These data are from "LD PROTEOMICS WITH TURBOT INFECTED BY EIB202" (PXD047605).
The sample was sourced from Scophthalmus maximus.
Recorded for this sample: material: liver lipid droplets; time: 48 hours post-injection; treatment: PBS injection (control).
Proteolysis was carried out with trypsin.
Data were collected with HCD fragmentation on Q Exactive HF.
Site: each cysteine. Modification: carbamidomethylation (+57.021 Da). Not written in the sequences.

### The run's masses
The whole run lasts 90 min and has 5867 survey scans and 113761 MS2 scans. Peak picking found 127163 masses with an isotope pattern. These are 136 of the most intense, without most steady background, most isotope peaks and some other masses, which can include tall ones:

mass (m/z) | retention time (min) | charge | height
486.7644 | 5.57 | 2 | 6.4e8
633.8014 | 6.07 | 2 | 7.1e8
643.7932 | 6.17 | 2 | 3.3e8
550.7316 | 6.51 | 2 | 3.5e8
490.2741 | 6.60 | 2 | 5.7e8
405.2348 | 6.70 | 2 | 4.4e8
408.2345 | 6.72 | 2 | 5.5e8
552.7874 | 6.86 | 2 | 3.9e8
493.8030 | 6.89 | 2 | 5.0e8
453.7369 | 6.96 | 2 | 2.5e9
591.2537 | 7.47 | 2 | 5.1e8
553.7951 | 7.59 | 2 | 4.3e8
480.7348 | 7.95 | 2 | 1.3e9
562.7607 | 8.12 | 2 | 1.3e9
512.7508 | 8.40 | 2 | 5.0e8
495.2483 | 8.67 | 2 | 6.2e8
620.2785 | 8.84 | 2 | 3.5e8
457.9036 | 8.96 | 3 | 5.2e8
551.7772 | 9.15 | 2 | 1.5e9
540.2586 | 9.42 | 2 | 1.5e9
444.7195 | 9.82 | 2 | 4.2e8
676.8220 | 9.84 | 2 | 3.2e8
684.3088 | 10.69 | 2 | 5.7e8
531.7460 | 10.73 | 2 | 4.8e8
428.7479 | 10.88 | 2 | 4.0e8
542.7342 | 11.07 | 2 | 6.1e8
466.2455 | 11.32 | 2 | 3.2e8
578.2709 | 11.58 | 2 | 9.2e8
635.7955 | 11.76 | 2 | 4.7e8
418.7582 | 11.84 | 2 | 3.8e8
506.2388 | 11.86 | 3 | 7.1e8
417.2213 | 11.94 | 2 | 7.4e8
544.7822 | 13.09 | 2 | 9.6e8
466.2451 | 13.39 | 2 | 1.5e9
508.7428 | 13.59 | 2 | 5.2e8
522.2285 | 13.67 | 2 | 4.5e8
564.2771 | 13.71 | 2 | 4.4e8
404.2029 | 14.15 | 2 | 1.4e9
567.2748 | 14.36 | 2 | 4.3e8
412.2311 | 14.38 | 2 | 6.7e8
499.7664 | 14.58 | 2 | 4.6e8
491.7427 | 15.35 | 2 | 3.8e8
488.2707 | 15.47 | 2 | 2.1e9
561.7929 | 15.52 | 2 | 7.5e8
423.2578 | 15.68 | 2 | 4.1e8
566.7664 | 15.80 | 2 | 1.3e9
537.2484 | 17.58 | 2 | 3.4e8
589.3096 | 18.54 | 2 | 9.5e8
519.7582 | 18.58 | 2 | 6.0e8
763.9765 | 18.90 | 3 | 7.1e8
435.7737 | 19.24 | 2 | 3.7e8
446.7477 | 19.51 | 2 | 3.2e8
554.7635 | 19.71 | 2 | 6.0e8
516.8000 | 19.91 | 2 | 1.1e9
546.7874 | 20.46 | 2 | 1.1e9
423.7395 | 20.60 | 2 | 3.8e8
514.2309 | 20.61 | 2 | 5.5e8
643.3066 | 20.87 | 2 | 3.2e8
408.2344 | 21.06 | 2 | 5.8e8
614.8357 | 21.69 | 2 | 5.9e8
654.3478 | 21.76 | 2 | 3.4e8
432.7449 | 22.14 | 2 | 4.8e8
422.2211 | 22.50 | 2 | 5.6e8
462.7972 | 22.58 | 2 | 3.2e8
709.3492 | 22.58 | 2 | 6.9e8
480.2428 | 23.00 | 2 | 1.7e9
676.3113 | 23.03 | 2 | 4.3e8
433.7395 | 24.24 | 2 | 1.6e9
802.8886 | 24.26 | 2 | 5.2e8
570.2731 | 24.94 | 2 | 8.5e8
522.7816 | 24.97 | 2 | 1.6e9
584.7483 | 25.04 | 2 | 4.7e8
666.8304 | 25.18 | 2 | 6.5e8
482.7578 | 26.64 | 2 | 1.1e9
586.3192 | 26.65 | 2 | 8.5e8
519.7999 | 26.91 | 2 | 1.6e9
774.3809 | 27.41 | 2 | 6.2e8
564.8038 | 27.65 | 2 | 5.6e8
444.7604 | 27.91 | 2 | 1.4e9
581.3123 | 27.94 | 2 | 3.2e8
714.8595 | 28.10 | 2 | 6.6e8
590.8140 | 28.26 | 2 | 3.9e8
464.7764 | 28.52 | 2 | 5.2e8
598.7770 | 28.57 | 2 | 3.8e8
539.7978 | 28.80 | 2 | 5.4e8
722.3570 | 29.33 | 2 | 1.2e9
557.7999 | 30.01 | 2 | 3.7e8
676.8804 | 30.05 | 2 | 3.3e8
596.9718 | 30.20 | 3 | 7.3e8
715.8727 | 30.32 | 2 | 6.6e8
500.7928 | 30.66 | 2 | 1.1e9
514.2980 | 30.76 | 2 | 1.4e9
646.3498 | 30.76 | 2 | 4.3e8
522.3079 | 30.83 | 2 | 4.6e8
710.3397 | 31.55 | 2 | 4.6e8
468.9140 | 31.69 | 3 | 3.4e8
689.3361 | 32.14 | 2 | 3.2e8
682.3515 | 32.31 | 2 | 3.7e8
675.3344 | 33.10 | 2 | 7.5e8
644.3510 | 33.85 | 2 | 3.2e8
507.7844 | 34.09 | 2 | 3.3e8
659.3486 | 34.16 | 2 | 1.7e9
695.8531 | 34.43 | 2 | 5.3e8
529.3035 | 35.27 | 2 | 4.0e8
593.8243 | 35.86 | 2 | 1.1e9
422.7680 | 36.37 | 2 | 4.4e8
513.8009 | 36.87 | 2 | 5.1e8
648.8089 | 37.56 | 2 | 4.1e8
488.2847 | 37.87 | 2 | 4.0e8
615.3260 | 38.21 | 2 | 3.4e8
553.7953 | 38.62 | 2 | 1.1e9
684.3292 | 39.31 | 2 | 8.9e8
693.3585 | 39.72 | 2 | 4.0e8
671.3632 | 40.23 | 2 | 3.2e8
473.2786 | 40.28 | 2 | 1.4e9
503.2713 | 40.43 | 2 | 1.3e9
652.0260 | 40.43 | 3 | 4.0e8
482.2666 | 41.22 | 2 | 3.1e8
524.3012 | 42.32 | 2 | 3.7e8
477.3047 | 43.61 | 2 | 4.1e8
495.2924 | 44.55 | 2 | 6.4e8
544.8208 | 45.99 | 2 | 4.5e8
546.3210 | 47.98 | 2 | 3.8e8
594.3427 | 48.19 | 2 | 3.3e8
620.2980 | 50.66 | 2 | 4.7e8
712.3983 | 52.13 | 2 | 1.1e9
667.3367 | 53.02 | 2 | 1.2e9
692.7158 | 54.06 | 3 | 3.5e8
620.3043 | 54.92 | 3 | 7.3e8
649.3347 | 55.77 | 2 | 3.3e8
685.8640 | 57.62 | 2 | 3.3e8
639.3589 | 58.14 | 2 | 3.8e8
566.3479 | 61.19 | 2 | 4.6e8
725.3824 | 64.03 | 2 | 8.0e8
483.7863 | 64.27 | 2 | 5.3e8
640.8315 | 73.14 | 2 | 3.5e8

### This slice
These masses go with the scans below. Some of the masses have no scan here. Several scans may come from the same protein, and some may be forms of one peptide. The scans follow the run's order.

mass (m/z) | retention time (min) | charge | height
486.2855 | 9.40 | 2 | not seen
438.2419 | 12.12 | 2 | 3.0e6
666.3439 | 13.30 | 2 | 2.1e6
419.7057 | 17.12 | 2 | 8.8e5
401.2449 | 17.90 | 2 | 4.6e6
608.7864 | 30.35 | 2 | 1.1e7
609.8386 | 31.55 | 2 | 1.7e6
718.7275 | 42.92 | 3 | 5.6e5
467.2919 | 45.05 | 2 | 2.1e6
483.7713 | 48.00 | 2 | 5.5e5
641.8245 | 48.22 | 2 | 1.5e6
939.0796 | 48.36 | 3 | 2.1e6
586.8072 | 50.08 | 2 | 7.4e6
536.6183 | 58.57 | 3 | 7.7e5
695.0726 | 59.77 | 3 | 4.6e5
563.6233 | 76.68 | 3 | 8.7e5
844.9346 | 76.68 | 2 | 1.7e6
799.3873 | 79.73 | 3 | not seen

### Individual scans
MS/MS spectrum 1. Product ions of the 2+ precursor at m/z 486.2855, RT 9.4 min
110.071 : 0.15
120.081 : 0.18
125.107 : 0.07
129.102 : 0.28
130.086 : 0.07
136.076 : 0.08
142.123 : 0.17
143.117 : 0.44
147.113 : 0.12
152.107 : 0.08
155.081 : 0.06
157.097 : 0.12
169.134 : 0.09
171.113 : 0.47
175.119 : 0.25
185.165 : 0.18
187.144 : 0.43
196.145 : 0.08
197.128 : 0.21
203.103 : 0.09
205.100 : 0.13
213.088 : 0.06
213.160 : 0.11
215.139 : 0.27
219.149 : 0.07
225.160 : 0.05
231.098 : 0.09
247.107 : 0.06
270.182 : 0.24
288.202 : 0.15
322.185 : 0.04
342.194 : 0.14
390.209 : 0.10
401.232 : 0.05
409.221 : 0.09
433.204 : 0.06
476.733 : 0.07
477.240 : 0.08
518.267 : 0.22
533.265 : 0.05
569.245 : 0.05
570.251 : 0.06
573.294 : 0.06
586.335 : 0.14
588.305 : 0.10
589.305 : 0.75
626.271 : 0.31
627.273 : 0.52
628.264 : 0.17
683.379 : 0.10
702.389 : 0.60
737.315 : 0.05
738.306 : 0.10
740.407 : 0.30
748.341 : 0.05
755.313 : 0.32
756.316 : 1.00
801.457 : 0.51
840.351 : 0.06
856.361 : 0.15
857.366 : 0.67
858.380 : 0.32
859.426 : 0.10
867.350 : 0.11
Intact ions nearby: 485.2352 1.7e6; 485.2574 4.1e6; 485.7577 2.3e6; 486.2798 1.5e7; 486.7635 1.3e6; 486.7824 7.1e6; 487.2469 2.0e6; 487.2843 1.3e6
Marked peaks:
175.12 → y1 +R
390.21 → y3 +SQ
518.27 → y4 +Q
589.31 → y5 +A
702.39 → y6 +L
801.46 → y7 +V
401.23 → y7++
171.11 → b2 +AV
270.18 → b3 +V
143.12 → a2
Best candidate: AVVLAQSQR
Confidence: very high
Source protein: Coronin (F2P81_018317, A0A6A4SFM0)
Further peaks fit a co-eluting peptide: LTEGCSFR, 2+, precursor 485.23. Ions: b2 215.14, y2 322.19, y3 409.22, y5 626.27, y6 755.31, y7 856.36

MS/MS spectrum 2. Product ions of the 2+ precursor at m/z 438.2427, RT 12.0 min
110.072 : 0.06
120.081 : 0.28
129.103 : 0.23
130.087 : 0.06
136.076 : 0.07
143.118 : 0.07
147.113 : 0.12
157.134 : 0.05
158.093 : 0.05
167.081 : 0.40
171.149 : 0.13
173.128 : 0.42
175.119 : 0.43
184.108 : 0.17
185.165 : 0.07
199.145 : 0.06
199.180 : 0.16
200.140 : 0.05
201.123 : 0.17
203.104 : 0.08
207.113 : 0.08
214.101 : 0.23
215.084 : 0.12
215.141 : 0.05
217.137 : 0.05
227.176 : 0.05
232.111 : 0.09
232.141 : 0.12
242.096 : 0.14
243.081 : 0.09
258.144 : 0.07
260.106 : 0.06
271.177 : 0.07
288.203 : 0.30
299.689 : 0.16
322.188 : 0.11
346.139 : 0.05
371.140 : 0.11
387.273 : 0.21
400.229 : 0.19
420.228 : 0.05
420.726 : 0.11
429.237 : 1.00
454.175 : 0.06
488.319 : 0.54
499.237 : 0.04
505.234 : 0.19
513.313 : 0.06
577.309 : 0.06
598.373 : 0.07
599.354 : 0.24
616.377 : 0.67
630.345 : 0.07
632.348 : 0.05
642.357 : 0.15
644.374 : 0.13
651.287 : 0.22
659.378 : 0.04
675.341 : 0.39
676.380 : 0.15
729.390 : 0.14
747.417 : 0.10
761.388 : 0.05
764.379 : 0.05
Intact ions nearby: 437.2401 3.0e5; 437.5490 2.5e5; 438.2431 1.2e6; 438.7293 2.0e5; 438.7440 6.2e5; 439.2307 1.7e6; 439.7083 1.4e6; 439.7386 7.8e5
Marked peaks:
175.12 → y1 +R
288.20 → y2 +L
387.27 → y3 +V
488.32 → y4 +T
616.38 → y5 +Q
747.42 → y6 +M
260.11 → b2 +QM
158.09 → y1-NH3
271.18 → y2-NH3
598.37 → y5-H2O
599.35 → y5-NH3
299.69 → y5-H2O++
242.10 → b2-H2O
243.08 → b2-NH3
371.14 → b3-NH3
232.11 → a2
429.24 → parent-H2O++
173.13 → internal-TV-CO
201.12 → internal-TV
Best candidate: QMQTVLR
Confidence: very high
Source protein: GOLD domain-containing protein (tmed1b, A0A8D2ZLW2)

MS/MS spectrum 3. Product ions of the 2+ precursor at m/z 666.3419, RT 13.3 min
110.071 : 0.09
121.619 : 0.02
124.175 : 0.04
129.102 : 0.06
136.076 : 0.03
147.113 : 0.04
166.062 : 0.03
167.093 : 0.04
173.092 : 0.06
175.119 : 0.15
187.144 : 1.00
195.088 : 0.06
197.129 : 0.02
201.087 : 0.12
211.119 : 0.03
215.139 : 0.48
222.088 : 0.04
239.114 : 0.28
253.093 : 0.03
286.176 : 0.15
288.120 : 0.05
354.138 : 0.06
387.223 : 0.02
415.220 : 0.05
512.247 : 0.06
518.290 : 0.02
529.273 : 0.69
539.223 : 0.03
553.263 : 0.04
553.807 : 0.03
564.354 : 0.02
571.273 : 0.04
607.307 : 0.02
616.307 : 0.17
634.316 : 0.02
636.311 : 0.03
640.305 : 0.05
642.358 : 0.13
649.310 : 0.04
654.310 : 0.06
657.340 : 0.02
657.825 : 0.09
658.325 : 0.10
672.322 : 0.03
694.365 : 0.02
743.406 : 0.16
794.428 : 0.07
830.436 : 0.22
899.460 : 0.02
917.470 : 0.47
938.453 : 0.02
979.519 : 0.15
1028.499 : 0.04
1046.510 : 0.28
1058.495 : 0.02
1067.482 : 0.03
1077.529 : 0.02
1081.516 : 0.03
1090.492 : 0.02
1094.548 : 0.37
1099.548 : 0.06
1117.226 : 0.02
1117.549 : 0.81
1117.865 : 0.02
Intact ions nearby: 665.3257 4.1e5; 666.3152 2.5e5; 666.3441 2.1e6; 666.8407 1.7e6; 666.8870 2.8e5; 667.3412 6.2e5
Marked peaks:
175.12 → y1 +R
529.27 → y4 +PQE
642.36 → y5 +I
743.41 → y6 +T
830.44 → y7 +S
917.47 → y8 +S
1046.51 → y9 +E
1117.55 → y10 +A
215.14 → b2 +TI
286.18 → b3 +A
415.22 → b4 +E
512.25 → y4-NH3
899.46 → y8-H2O
1028.50 → y9-H2O
1099.55 → y10-H2O
607.31 → y11-NH3++
197.13 → b2-H2O
571.27 → b6-H2O
672.32 → b7-H2O
187.14 → a2
387.22 → a4
657.34 → parent-H2O++
657.83 → parent-NH3++
173.09 → internal-AE-CO
201.09 → internal-AE
288.12 → internal-AES
658.33 → parent-NH3++ M+1
Best candidate: TIAESSTIPQER
Confidence: very high
Source protein: COMM domain-containing protein 5 (SMAX5B_019181, A0A2U9C7D4)

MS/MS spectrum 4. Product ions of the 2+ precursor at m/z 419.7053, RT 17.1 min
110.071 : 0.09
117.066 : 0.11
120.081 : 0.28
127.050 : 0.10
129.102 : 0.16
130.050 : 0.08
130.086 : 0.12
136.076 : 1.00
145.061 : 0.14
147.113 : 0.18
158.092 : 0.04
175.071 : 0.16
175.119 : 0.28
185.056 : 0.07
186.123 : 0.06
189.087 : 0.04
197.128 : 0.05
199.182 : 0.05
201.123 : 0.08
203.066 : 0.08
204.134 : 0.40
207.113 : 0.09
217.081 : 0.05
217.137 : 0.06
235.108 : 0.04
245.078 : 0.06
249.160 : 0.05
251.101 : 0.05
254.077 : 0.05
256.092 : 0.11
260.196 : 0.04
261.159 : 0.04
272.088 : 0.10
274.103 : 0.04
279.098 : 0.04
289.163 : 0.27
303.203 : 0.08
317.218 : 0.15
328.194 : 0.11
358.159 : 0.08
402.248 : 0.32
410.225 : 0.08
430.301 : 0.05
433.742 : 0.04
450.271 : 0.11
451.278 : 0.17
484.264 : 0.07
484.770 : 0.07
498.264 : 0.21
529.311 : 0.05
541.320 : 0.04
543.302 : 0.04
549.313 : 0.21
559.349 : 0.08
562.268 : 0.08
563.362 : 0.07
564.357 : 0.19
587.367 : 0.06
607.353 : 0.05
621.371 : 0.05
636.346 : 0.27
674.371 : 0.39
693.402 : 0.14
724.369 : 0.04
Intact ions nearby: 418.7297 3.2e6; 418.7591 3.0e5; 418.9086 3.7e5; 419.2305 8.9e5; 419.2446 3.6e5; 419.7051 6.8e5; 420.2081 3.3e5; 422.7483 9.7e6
Marked peaks:
175.12 → y1 +R
289.16 → y3 +GG
402.25 → y4 +L
549.31 → y5 +F
636.35 → y6 +S
203.07 → b2 +DS
158.09 → y1-NH3
185.06 → b2-H2O
272.09 → b3-H2O
175.07 → a2
120.08 → imm. F
Best candidate: DSSFLGGR
Confidence: very high
Source protein: COMM domain-containing protein 5 (SMAX5B_019181, A0A2U9C7D4)

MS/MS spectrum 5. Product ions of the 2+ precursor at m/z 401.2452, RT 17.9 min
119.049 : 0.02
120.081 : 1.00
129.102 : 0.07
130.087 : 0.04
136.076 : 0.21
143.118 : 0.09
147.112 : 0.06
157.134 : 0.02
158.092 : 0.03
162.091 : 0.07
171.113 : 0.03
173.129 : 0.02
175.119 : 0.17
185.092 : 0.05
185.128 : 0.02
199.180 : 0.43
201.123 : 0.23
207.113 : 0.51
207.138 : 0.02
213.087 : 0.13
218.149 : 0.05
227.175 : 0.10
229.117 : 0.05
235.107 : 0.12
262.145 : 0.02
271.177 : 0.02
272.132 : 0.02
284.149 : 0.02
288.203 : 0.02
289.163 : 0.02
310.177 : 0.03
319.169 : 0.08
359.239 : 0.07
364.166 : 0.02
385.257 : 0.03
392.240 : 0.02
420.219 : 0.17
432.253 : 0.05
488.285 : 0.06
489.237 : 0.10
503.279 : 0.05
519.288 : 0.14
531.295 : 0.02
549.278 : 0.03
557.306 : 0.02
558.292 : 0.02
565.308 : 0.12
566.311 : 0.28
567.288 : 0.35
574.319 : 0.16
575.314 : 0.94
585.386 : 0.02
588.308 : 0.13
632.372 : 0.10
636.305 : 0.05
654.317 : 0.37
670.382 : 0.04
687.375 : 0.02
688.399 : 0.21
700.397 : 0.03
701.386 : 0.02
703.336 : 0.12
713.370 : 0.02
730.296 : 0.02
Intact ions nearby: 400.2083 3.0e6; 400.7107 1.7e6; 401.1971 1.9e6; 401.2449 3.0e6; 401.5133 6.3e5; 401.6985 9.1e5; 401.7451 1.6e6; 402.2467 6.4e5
Marked peaks:
175.12 → y1 +R
288.20 → y2 +I
359.24 → y3 +A
488.29 → y4 +E
575.31 → y5 +S
688.40 → y6 +L
227.18 → b2 +LL
158.09 → y1-NH3
271.18 → y2-NH3
557.31 → y5-H2O
558.29 → y5-NH3
670.38 → y6-H2O
199.18 → a2
392.24 → parent-H2O++
Best candidate: LLSEAIR
Confidence: moderate
Other candidates: ILSEAIR (very low)
Source protein: COMM domain-containing protein 5 (SMAX5B_019181, A0A2U9C7D4)

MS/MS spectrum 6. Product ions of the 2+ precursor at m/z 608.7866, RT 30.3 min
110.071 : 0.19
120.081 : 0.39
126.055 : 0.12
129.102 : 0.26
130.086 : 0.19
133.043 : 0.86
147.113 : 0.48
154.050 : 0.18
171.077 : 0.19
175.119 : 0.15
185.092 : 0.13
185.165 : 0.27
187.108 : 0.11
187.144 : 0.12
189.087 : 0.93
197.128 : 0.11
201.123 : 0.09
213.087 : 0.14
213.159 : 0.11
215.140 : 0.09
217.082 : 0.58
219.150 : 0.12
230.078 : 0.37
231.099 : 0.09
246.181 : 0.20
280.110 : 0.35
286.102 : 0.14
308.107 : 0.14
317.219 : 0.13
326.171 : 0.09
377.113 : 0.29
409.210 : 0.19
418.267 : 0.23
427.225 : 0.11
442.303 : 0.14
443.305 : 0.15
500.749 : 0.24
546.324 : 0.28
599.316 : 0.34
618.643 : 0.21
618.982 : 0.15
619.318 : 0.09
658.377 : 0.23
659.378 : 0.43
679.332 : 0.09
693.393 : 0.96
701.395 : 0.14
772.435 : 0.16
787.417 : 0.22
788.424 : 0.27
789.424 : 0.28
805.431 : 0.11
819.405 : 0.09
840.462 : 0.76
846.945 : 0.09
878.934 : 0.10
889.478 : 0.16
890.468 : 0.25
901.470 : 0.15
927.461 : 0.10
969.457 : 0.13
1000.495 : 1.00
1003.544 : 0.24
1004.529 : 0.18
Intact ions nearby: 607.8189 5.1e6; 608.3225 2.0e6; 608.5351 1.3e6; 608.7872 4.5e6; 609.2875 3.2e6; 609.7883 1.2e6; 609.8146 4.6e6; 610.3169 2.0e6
Marked peaks:
147.11 → y1 +K
246.18 → y2 +V
317.22 → y3 +A
418.27 → y4 +T
546.32 → y5 +Q
693.39 → y6 +F
840.46 → y7 +F
1000.50 → y8 +C
500.75 → y8++
217.08 → b2 +SE
377.11 → b3 +C
129.10 → y1-H2O
130.09 → y1-NH3
189.09 → a2
280.11 → internal-CF-CO
308.11 → internal-CF
120.08 → imm. F
133.04 → imm. C(cam)
Best candidate: SECFFQTAVK
Confidence: very high
Source protein: GOLD domain-containing protein (tmed1b, A0A8D2ZLW2)

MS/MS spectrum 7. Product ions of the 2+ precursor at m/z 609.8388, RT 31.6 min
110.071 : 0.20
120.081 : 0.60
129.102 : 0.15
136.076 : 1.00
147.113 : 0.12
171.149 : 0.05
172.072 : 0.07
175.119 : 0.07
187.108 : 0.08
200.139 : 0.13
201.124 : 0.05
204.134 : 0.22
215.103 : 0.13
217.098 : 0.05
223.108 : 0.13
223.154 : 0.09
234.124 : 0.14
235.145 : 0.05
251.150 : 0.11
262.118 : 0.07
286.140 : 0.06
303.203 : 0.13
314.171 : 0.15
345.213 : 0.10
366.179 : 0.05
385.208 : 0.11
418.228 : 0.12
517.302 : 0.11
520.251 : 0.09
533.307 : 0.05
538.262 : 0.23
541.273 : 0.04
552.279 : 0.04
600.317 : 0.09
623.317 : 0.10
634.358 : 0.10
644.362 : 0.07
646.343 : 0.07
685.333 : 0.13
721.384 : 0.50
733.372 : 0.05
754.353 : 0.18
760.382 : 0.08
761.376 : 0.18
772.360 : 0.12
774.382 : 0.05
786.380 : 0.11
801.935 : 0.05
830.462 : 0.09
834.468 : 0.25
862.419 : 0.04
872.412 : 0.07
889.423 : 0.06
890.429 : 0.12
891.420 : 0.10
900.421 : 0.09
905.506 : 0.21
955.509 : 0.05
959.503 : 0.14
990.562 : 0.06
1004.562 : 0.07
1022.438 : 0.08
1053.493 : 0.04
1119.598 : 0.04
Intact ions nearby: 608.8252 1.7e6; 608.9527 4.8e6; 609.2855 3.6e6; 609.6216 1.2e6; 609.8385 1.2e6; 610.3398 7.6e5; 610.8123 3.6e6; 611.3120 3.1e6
Marked peaks:
175.12 → y1 +R
533.31 → y5
634.36 → y6 +T
721.38 → y7 +S
834.47 → y8 +I
905.51 → y9 +A
1119.60 → y11 +DV
215.10 → b2 +VD
314.17 → b3 +V
385.21 → b4 +A
955.51 → b10-H2O
187.11 → a2
286.14 → internal-DVA
Best candidate: VDVAISTSSLAR
Confidence: very high
Source protein: COMM domain-containing protein 5 (SMAX5B_019181, A0A2U9C7D4)
Further peaks fit a co-eluting peptide: HIDTAFSYENEVDVGK, 3+, precursor 608.62. Ions: y1 147.11, y2 204.13, b2 251.15, y3 303.20, b3 366.18, y4 418.23, y5 517.30, b5 538.26, y6 646.34, b6 685.33, y7 760.38, b7 772.36, y8 889.42

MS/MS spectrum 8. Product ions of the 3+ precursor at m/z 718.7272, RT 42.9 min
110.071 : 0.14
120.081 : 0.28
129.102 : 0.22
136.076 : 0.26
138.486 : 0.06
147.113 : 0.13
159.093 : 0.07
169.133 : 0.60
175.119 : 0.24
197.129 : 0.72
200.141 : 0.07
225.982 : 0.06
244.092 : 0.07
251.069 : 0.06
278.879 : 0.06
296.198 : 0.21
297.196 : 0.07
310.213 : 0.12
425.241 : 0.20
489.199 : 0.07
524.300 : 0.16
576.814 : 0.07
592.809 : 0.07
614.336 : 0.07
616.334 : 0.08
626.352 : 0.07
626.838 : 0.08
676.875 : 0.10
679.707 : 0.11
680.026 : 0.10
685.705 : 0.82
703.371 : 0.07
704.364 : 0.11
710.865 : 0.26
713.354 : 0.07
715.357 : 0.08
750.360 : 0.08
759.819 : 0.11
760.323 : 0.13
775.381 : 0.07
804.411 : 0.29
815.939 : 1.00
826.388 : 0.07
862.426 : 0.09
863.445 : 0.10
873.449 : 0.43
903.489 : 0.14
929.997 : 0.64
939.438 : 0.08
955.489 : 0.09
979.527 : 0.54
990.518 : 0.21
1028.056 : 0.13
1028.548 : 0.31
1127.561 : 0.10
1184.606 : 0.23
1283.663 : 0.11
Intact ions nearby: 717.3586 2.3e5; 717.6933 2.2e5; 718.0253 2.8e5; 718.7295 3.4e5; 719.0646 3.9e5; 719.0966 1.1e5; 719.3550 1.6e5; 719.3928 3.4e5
Marked peaks:
175.12 → y1 +R
616.33 → y6
703.37 → y7 +S
804.41 → y8 +T
903.49 → y9 +V
990.52 → y10 +S
1127.56 → y11 +H
1184.61 → y12 +G
592.81 → y12++
1283.66 → y13 +V
710.87 → y14++ +H
815.94 → y16++ +PL
873.45 → y17++ +D
930.00 → y18++ +L
979.53 → y19++ +V
1028.06 → y20++ +P
685.71 → y20+++
197.13 → b2 +VP
296.20 → b3 +V
524.30 → b5 +LD
626.35 → b12++
169.13 → a2
244.09 → internal-GEG
310.21 → internal-PVL
425.24 → internal-PVLD
110.07 → imm. H
1028.55 → y20++ M+1
Best candidate: VPVLDPLHVGHSVTSGEGVVR
Confidence: very high
Source protein: Biotinidase (btd, A0A8D3E174)

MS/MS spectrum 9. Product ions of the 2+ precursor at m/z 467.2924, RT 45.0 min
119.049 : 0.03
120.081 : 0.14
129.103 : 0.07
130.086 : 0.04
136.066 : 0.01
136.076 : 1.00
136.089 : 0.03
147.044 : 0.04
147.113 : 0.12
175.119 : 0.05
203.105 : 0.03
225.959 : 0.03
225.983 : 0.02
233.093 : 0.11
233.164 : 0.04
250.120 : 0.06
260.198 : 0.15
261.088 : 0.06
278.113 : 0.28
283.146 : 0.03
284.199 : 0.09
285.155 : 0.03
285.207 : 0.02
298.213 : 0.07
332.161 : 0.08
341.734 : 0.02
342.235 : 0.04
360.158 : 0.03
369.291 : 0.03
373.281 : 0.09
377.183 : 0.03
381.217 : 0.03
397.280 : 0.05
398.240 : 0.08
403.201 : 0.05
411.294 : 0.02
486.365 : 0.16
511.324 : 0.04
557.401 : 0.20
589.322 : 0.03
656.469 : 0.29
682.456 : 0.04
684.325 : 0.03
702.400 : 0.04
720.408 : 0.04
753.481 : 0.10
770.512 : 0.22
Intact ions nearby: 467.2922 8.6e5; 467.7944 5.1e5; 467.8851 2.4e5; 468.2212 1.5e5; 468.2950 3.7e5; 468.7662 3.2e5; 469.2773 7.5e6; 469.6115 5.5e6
Marked peaks:
147.11 → y1 +K
260.20 → y2 +L
373.28 → y3 +I
486.37 → y4 +L
557.40 → y5 +A
656.47 → y6 +V
770.51 → y7 +N
278.11 → b2 +YN
377.18 → b3 +V
129.10 → y1-H2O
130.09 → y1-NH3
753.48 → y7-NH3
261.09 → b2-NH3
360.16 → b3-NH3
250.12 → a2
284.20 → internal-VAL
285.16 → internal-NVA
298.21 → internal-ALI
397.28 → internal-VALI
398.24 → internal-NVAL
411.29 → internal-ALIL
136.08 → imm. Y
Best candidate: YNVALILK
Confidence: very high
Source protein: COMM domain-containing protein 5 (SMAX5B_019181, A0A2U9C7D4)

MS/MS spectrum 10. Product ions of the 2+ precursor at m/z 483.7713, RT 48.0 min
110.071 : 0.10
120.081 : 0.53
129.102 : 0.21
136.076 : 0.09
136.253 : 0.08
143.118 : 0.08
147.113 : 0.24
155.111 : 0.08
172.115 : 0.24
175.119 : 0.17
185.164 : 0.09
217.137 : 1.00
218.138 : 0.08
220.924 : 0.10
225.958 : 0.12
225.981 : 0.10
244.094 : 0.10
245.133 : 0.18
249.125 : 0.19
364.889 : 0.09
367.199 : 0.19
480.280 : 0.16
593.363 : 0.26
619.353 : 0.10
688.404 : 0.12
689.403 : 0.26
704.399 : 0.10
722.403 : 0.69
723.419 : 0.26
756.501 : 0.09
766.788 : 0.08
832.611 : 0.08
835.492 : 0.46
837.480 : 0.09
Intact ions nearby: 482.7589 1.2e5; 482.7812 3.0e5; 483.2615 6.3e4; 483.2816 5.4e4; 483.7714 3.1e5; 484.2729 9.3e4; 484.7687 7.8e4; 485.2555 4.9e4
Marked peaks:
147.11 → y1 +K
367.20 → y3 +GY
480.28 → y4 +L
593.36 → y5 +L
722.40 → y6 +E
835.49 → y7 +L
245.13 → b2 +ML
129.10 → y1-H2O
704.40 → y6-H2O
217.14 → a2
136.08 → imm. Y
Best candidate: MLELLGYK
Confidence: very high
Source protein: Protein polybromo-1 (F2P81_012616, A0A6A4SRV7)

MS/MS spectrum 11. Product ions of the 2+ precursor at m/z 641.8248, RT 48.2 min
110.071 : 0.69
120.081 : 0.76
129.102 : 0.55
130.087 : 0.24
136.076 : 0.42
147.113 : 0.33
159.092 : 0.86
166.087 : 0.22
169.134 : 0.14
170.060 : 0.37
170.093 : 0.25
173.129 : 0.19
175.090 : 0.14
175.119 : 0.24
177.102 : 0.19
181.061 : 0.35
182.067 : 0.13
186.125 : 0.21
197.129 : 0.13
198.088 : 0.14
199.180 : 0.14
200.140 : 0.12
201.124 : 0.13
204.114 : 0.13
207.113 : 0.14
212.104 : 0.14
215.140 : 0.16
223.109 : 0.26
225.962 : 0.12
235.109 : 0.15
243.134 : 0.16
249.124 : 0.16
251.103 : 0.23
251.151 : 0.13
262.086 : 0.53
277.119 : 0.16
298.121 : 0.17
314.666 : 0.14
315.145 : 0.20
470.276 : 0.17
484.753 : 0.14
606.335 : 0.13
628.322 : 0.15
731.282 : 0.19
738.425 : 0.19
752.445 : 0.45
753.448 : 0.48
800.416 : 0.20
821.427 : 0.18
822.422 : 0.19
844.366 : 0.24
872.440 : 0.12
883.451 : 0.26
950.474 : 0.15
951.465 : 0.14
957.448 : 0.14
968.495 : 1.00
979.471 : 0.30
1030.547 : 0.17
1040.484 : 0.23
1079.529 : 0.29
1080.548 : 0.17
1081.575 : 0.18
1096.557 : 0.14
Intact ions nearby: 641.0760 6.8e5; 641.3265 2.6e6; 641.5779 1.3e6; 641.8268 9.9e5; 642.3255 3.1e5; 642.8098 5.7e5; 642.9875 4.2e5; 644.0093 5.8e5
Marked peaks:
175.12 → y1 +R
606.34 → y5
821.43 → y7 +NT
968.50 → y8 +F
484.75 → y8++
1096.56 → y9 +Q
315.15 → b2 +WQ
951.47 → y8-NH3
1079.53 → y9-NH3
298.12 → b2-NH3
120.08 → imm. F
159.09 → imm. W
Best candidate: WQFNTNVAFR
Confidence: moderate
Source protein: Biotinidase (btd, A0A8D3E174), if the peptide is right

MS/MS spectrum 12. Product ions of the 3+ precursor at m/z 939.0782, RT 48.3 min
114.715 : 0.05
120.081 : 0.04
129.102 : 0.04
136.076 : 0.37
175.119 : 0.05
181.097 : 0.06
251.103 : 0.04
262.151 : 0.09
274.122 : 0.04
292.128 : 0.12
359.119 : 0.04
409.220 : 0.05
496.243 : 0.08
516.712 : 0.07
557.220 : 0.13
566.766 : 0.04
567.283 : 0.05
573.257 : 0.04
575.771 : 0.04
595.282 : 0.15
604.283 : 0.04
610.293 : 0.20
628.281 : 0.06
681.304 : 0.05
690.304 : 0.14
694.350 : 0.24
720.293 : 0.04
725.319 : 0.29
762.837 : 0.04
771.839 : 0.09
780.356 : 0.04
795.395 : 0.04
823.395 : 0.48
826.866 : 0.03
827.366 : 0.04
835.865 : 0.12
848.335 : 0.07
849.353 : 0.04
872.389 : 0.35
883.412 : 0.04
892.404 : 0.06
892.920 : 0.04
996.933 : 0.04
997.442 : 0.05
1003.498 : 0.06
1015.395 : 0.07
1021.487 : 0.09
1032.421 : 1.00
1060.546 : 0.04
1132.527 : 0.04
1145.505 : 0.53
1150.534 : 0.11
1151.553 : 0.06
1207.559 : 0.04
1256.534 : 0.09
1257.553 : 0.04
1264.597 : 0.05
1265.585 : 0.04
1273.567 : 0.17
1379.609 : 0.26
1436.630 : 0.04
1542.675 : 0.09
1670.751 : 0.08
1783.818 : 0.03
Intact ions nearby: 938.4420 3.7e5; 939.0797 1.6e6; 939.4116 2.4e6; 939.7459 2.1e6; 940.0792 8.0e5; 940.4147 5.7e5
Marked peaks:
175.12 → y1 +R
262.15 → y2 +S
409.22 → y3 +F
496.24 → y4 +S
610.29 → y5 +N
725.32 → y6 +D
872.39 → y7 +F
1032.42 → y8 +C
516.71 → y8++
1145.51 → y9 +I
573.26 → y9++
1273.57 → y10 +Q
1436.63 → y11 +Y
996.93 → y17++
595.28 → b6
694.35 → b7 +V
823.40 → b8 +E
1021.49 → b10 +PT
1150.53 → b11 +E
575.77 → b11++
1207.56 → b12 +G
604.28 → b12++
1264.60 → b13 +G
1379.61 → b14 +D
690.30 → b14++
1542.68 → b15 +Y
771.84 → b15++
1670.75 → b16 +Q
835.87 → b16++
1783.82 → b17 +I
892.40 → b17++
1015.40 → y8-NH3
1256.53 → y10-NH3
628.28 → y10-H2O++
1003.50 → b10-H2O
1132.53 → b11-H2O
566.77 → b11-H2O++
681.30 → b14-H2O++
762.84 → b15-H2O++
826.87 → b16-H2O++
827.37 → b16-NH3++
883.41 → b17-H2O++
795.40 → a8
274.12 → internal-IC
292.13 → internal-YQ
359.12 → internal-EGGD
557.22 → internal-PTEGGD
120.08 → imm. F
136.08 → imm. Y
997.44 → y17++ M+1
Best candidate: SDGVHVVEPTEGGDYQICFDNSFSR
Confidence: very high
Source protein: GOLD domain-containing protein (tmed1b, A0A8D2ZLW2)

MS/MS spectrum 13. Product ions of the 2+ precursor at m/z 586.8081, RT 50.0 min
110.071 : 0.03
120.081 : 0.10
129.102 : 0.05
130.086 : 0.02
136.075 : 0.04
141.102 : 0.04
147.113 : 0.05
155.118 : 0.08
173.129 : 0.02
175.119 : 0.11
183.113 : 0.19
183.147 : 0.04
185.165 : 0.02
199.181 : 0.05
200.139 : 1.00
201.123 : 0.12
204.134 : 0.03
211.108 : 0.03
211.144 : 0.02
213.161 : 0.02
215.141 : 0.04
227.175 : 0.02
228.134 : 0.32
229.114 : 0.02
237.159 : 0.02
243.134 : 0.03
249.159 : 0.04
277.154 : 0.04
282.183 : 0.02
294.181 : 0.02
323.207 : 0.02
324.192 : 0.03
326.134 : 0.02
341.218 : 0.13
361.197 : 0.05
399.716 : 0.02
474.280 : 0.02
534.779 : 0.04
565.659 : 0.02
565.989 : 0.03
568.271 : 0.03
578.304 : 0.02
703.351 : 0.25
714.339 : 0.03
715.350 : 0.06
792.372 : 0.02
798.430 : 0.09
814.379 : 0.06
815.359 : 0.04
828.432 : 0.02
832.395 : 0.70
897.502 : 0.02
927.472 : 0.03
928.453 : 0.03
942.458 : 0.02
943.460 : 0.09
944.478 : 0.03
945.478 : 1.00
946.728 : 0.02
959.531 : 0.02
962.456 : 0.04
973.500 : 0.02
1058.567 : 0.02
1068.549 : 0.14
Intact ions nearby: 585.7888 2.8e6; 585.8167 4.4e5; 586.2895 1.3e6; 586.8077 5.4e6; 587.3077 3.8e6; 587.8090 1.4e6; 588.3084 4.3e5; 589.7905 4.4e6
Marked peaks:
175.12 → y1 +R
361.20 → y2 +W
474.28 → y3 +L
703.35 → y5 +DN
832.40 → y6 +E
945.48 → y7 +L
1058.57 → y8 +L
228.13 → b2 +NL
341.22 → b3 +L
814.38 → y6-H2O
927.47 → y7-H2O
928.45 → y7-NH3
211.11 → b2-NH3
323.21 → b3-H2O
324.19 → b3-NH3
200.14 → a2
199.18 → internal-LL-CO
215.14 → internal-LE-CO
227.18 → internal-LL
243.13 → internal-LE
Best candidate: NLLEDNLWR
Confidence: very high
Source protein: GOLD domain-containing protein (tmed1b, A0A8D2ZLW2)

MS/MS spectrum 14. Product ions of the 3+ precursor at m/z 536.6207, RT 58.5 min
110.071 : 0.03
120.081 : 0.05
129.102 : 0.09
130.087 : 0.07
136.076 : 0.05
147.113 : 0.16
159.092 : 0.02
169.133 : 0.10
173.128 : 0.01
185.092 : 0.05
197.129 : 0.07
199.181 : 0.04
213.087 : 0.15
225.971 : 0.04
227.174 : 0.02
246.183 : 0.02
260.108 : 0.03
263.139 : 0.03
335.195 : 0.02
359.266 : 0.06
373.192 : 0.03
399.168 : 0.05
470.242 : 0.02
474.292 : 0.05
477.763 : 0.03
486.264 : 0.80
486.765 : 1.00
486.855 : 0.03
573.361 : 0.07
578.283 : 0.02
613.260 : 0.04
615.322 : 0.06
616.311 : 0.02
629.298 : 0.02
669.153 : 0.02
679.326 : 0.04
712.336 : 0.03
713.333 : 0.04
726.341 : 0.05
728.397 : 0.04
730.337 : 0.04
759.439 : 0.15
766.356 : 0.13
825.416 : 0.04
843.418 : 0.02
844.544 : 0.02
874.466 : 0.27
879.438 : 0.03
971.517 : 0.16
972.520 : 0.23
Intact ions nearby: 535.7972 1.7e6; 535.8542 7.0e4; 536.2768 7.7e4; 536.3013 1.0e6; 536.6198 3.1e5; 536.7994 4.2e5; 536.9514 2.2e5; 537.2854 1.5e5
Marked peaks: none
Best candidate: none found
A peptide near this m/z would explain some peaks: VPDWVDLVK, 2+, precursor 535.80. Ions: y1 147.11, b2 197.13, y2 246.18, y3 359.27, y4 474.29, y5 573.36, y6 759.44, b7 825.42, y7 874.47, y8 971.52

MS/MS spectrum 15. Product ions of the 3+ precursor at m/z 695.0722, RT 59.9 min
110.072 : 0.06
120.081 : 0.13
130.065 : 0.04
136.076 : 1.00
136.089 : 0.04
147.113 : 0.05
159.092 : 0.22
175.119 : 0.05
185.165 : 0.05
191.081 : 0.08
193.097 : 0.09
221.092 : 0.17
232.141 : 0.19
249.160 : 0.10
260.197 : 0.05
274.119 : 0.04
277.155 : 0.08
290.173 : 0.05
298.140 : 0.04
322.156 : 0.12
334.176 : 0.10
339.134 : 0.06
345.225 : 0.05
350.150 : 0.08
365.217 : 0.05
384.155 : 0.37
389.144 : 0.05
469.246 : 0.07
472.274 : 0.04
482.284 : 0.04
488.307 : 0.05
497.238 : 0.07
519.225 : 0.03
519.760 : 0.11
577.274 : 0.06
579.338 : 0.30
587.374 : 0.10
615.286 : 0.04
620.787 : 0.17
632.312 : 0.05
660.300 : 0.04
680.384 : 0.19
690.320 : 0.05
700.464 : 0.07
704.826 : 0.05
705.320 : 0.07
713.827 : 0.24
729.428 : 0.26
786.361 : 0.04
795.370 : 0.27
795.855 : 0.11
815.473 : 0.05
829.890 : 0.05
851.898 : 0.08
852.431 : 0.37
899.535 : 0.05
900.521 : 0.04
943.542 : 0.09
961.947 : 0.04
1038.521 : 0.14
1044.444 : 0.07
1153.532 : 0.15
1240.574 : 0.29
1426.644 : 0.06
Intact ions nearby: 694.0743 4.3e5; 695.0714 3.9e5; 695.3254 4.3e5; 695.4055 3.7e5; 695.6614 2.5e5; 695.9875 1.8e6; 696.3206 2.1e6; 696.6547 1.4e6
Marked peaks:
175.12 → y1 +R
232.14 → y2 +G
729.43 → y7
365.22 → y7++
899.54 → y9 +GI
815.47 → b8
943.54 → b9 +Q
472.27 → b9++
110.07 → imm. H
Best candidate: GIVHPTPIQIQGIPTVLSGR
Confidence: high
Source protein: RNA helicase (F2P81_007736, A0A6A4T8W4)
Further peaks fit a co-eluting peptide: YGYLYWSDWGDTPHIGR, 3+, precursor 695.99. Ions: b2 221.09, y3 345.23, b3 384.16, y4 482.28, b4 497.24, y5 579.34, b5 660.30, y6 680.38, y8 852.43, y9 1038.52, y11 1240.57

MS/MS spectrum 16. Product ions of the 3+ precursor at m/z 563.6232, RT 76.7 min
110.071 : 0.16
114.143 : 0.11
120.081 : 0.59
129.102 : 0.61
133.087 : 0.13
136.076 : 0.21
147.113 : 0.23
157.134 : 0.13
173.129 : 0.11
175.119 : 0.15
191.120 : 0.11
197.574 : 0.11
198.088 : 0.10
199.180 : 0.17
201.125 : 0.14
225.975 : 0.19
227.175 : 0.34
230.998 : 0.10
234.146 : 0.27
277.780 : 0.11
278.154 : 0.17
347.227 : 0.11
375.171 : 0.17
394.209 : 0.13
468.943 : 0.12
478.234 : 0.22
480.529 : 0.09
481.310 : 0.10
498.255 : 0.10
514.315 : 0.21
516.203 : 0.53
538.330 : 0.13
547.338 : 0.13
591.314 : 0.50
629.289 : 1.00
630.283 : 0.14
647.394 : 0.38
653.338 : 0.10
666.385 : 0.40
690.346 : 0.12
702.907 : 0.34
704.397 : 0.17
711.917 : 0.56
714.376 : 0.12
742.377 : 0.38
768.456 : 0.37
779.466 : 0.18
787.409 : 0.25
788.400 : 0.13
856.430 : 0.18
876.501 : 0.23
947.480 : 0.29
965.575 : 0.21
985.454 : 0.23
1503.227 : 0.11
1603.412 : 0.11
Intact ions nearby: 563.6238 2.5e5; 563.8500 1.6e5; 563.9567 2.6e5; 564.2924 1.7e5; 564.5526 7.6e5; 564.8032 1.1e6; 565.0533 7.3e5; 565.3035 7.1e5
Marked peaks:
147.11 → y1 +K
278.15 → y2 +M
478.23 → y4 +AE
591.31 → y5 +L
704.40 → y6 +L
947.48 → y8 +NE
516.20 → b4
629.29 → b5 +L
742.38 → b6 +L
856.43 → b7 +N
985.45 → b8 +E
129.10 → y1-H2O
714.38 → a6
Best candidate: REDDLLNELLAEMK
Confidence: very high
Source protein: Coronin (F2P81_018317, A0A6A4SFM0)

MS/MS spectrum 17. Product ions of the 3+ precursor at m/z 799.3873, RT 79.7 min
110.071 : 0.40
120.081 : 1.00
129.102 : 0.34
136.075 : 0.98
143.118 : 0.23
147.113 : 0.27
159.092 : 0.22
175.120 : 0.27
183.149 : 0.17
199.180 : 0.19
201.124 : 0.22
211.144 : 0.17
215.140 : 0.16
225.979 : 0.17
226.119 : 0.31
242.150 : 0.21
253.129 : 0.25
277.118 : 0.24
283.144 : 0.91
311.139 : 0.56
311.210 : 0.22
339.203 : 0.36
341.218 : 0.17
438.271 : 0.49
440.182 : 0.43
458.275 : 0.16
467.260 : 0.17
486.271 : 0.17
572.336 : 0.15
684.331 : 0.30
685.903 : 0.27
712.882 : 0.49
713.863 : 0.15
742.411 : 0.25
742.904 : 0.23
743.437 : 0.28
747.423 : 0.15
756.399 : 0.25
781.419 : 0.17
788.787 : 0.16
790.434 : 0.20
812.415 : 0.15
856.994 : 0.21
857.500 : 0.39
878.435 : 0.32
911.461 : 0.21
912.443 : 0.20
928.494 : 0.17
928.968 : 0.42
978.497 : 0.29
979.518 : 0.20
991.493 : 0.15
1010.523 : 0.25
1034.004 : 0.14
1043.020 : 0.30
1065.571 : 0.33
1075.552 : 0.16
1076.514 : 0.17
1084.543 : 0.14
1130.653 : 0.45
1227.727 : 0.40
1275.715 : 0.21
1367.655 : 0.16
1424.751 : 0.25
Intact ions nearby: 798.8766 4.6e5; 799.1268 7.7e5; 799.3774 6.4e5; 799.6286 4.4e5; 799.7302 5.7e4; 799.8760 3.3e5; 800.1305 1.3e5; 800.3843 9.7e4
Marked peaks:
147.11 → y1 +K
1065.57 → y9
1424.75 → y12 +PYV
712.88 → y12++
756.40 → y13++ +S
878.44 → y15++ +DE
928.97 → y16++ +T
978.50 → y17++ +V
1043.02 → y18++ +E
311.14 → b2 +YF
440.18 → b3 +E
129.10 → y1-H2O
812.42 → y14-NH3++
1034.00 → y18-H2O++
283.14 → a2
201.12 → internal-VT
277.12 → internal-FE
110.07 → imm. H
120.08 → imm. F
136.08 → imm. Y
Best candidate: YFEVTDESPYVHFLSLFSSK with an M+1 precursor
Confidence: high
Source protein: Coronin (F2P81_018317, A0A6A4SFM0)

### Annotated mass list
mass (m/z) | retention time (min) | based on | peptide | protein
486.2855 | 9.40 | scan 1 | AVVLAQSQR | Coronin (A0A6A4SFM0)
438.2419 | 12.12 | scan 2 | QMQTVLR | tmed1b
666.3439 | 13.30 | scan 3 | TIAESSTIPQER | COMM domain-containing protein 5 (A0A2U9C7D4)
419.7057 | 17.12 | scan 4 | DSSFLGGR | COMM domain-containing protein 5 (A0A2U9C7D4)
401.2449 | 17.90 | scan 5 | LLSEAIR (I or L uncertain) | COMM domain-containing protein 5 (A0A2U9C7D4)
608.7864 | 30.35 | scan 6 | SECFFQTAVK | tmed1b
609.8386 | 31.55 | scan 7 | VDVAISTSSLAR | COMM domain-containing protein 5 (A0A2U9C7D4)
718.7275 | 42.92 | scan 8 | VPVLDPLHVGHSVTSGEGVVR | btd
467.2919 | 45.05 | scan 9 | YNVALILK | COMM domain-containing protein 5 (A0A2U9C7D4)
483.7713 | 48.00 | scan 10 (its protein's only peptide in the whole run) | MLELLGYK | Protein polybromo-1 (A0A6A4SRV7) (rests on one peptide)
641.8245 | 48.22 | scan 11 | WQFNTNVAFR (uncertain) | btd, if the peptide is right
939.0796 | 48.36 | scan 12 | SDGVHVVEPTEGGDYQICFDNSFSR | tmed1b
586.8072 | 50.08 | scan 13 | NLLEDNLWR | tmed1b
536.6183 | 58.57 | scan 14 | unknown | -
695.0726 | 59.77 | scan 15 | GIVHPTPIQIQGIPTVLSGR | RNA helicase (A0A6A4T8W4)
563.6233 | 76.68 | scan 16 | REDDLLNELLAEMK | Coronin (A0A6A4SFM0)
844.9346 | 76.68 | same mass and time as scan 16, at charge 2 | REDDLLNELLAEMK | Coronin (A0A6A4SFM0)
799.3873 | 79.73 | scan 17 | YFEVTDESPYVHFLSLFSSK with an M+1 precursor | Coronin (A0A6A4SFM0)

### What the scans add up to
- Scans 1, 16 and 17: 3 peptides of Coronin (F2P81_018317, A0A6A4SFM0). These scans cover residues 295-314, 468-481 and 485-493 of its 789 residues.
- Scans 2, 6, 12 and 13: 4 peptides of GOLD domain-containing protein (tmed1b, A0A8D2ZLW2). These scans cover residues 68-77, 114-138, 197-203 and 211-219 of its 254 residues.
- Scans 3, 4, 5, 7 and 9: 5 peptides of COMM domain-containing protein 5 (SMAX5B_019181, A0A2U9C7D4). These scans cover residues 8-15, 57-68, 79-85, 146-157 and 189-196 of its 211 residues.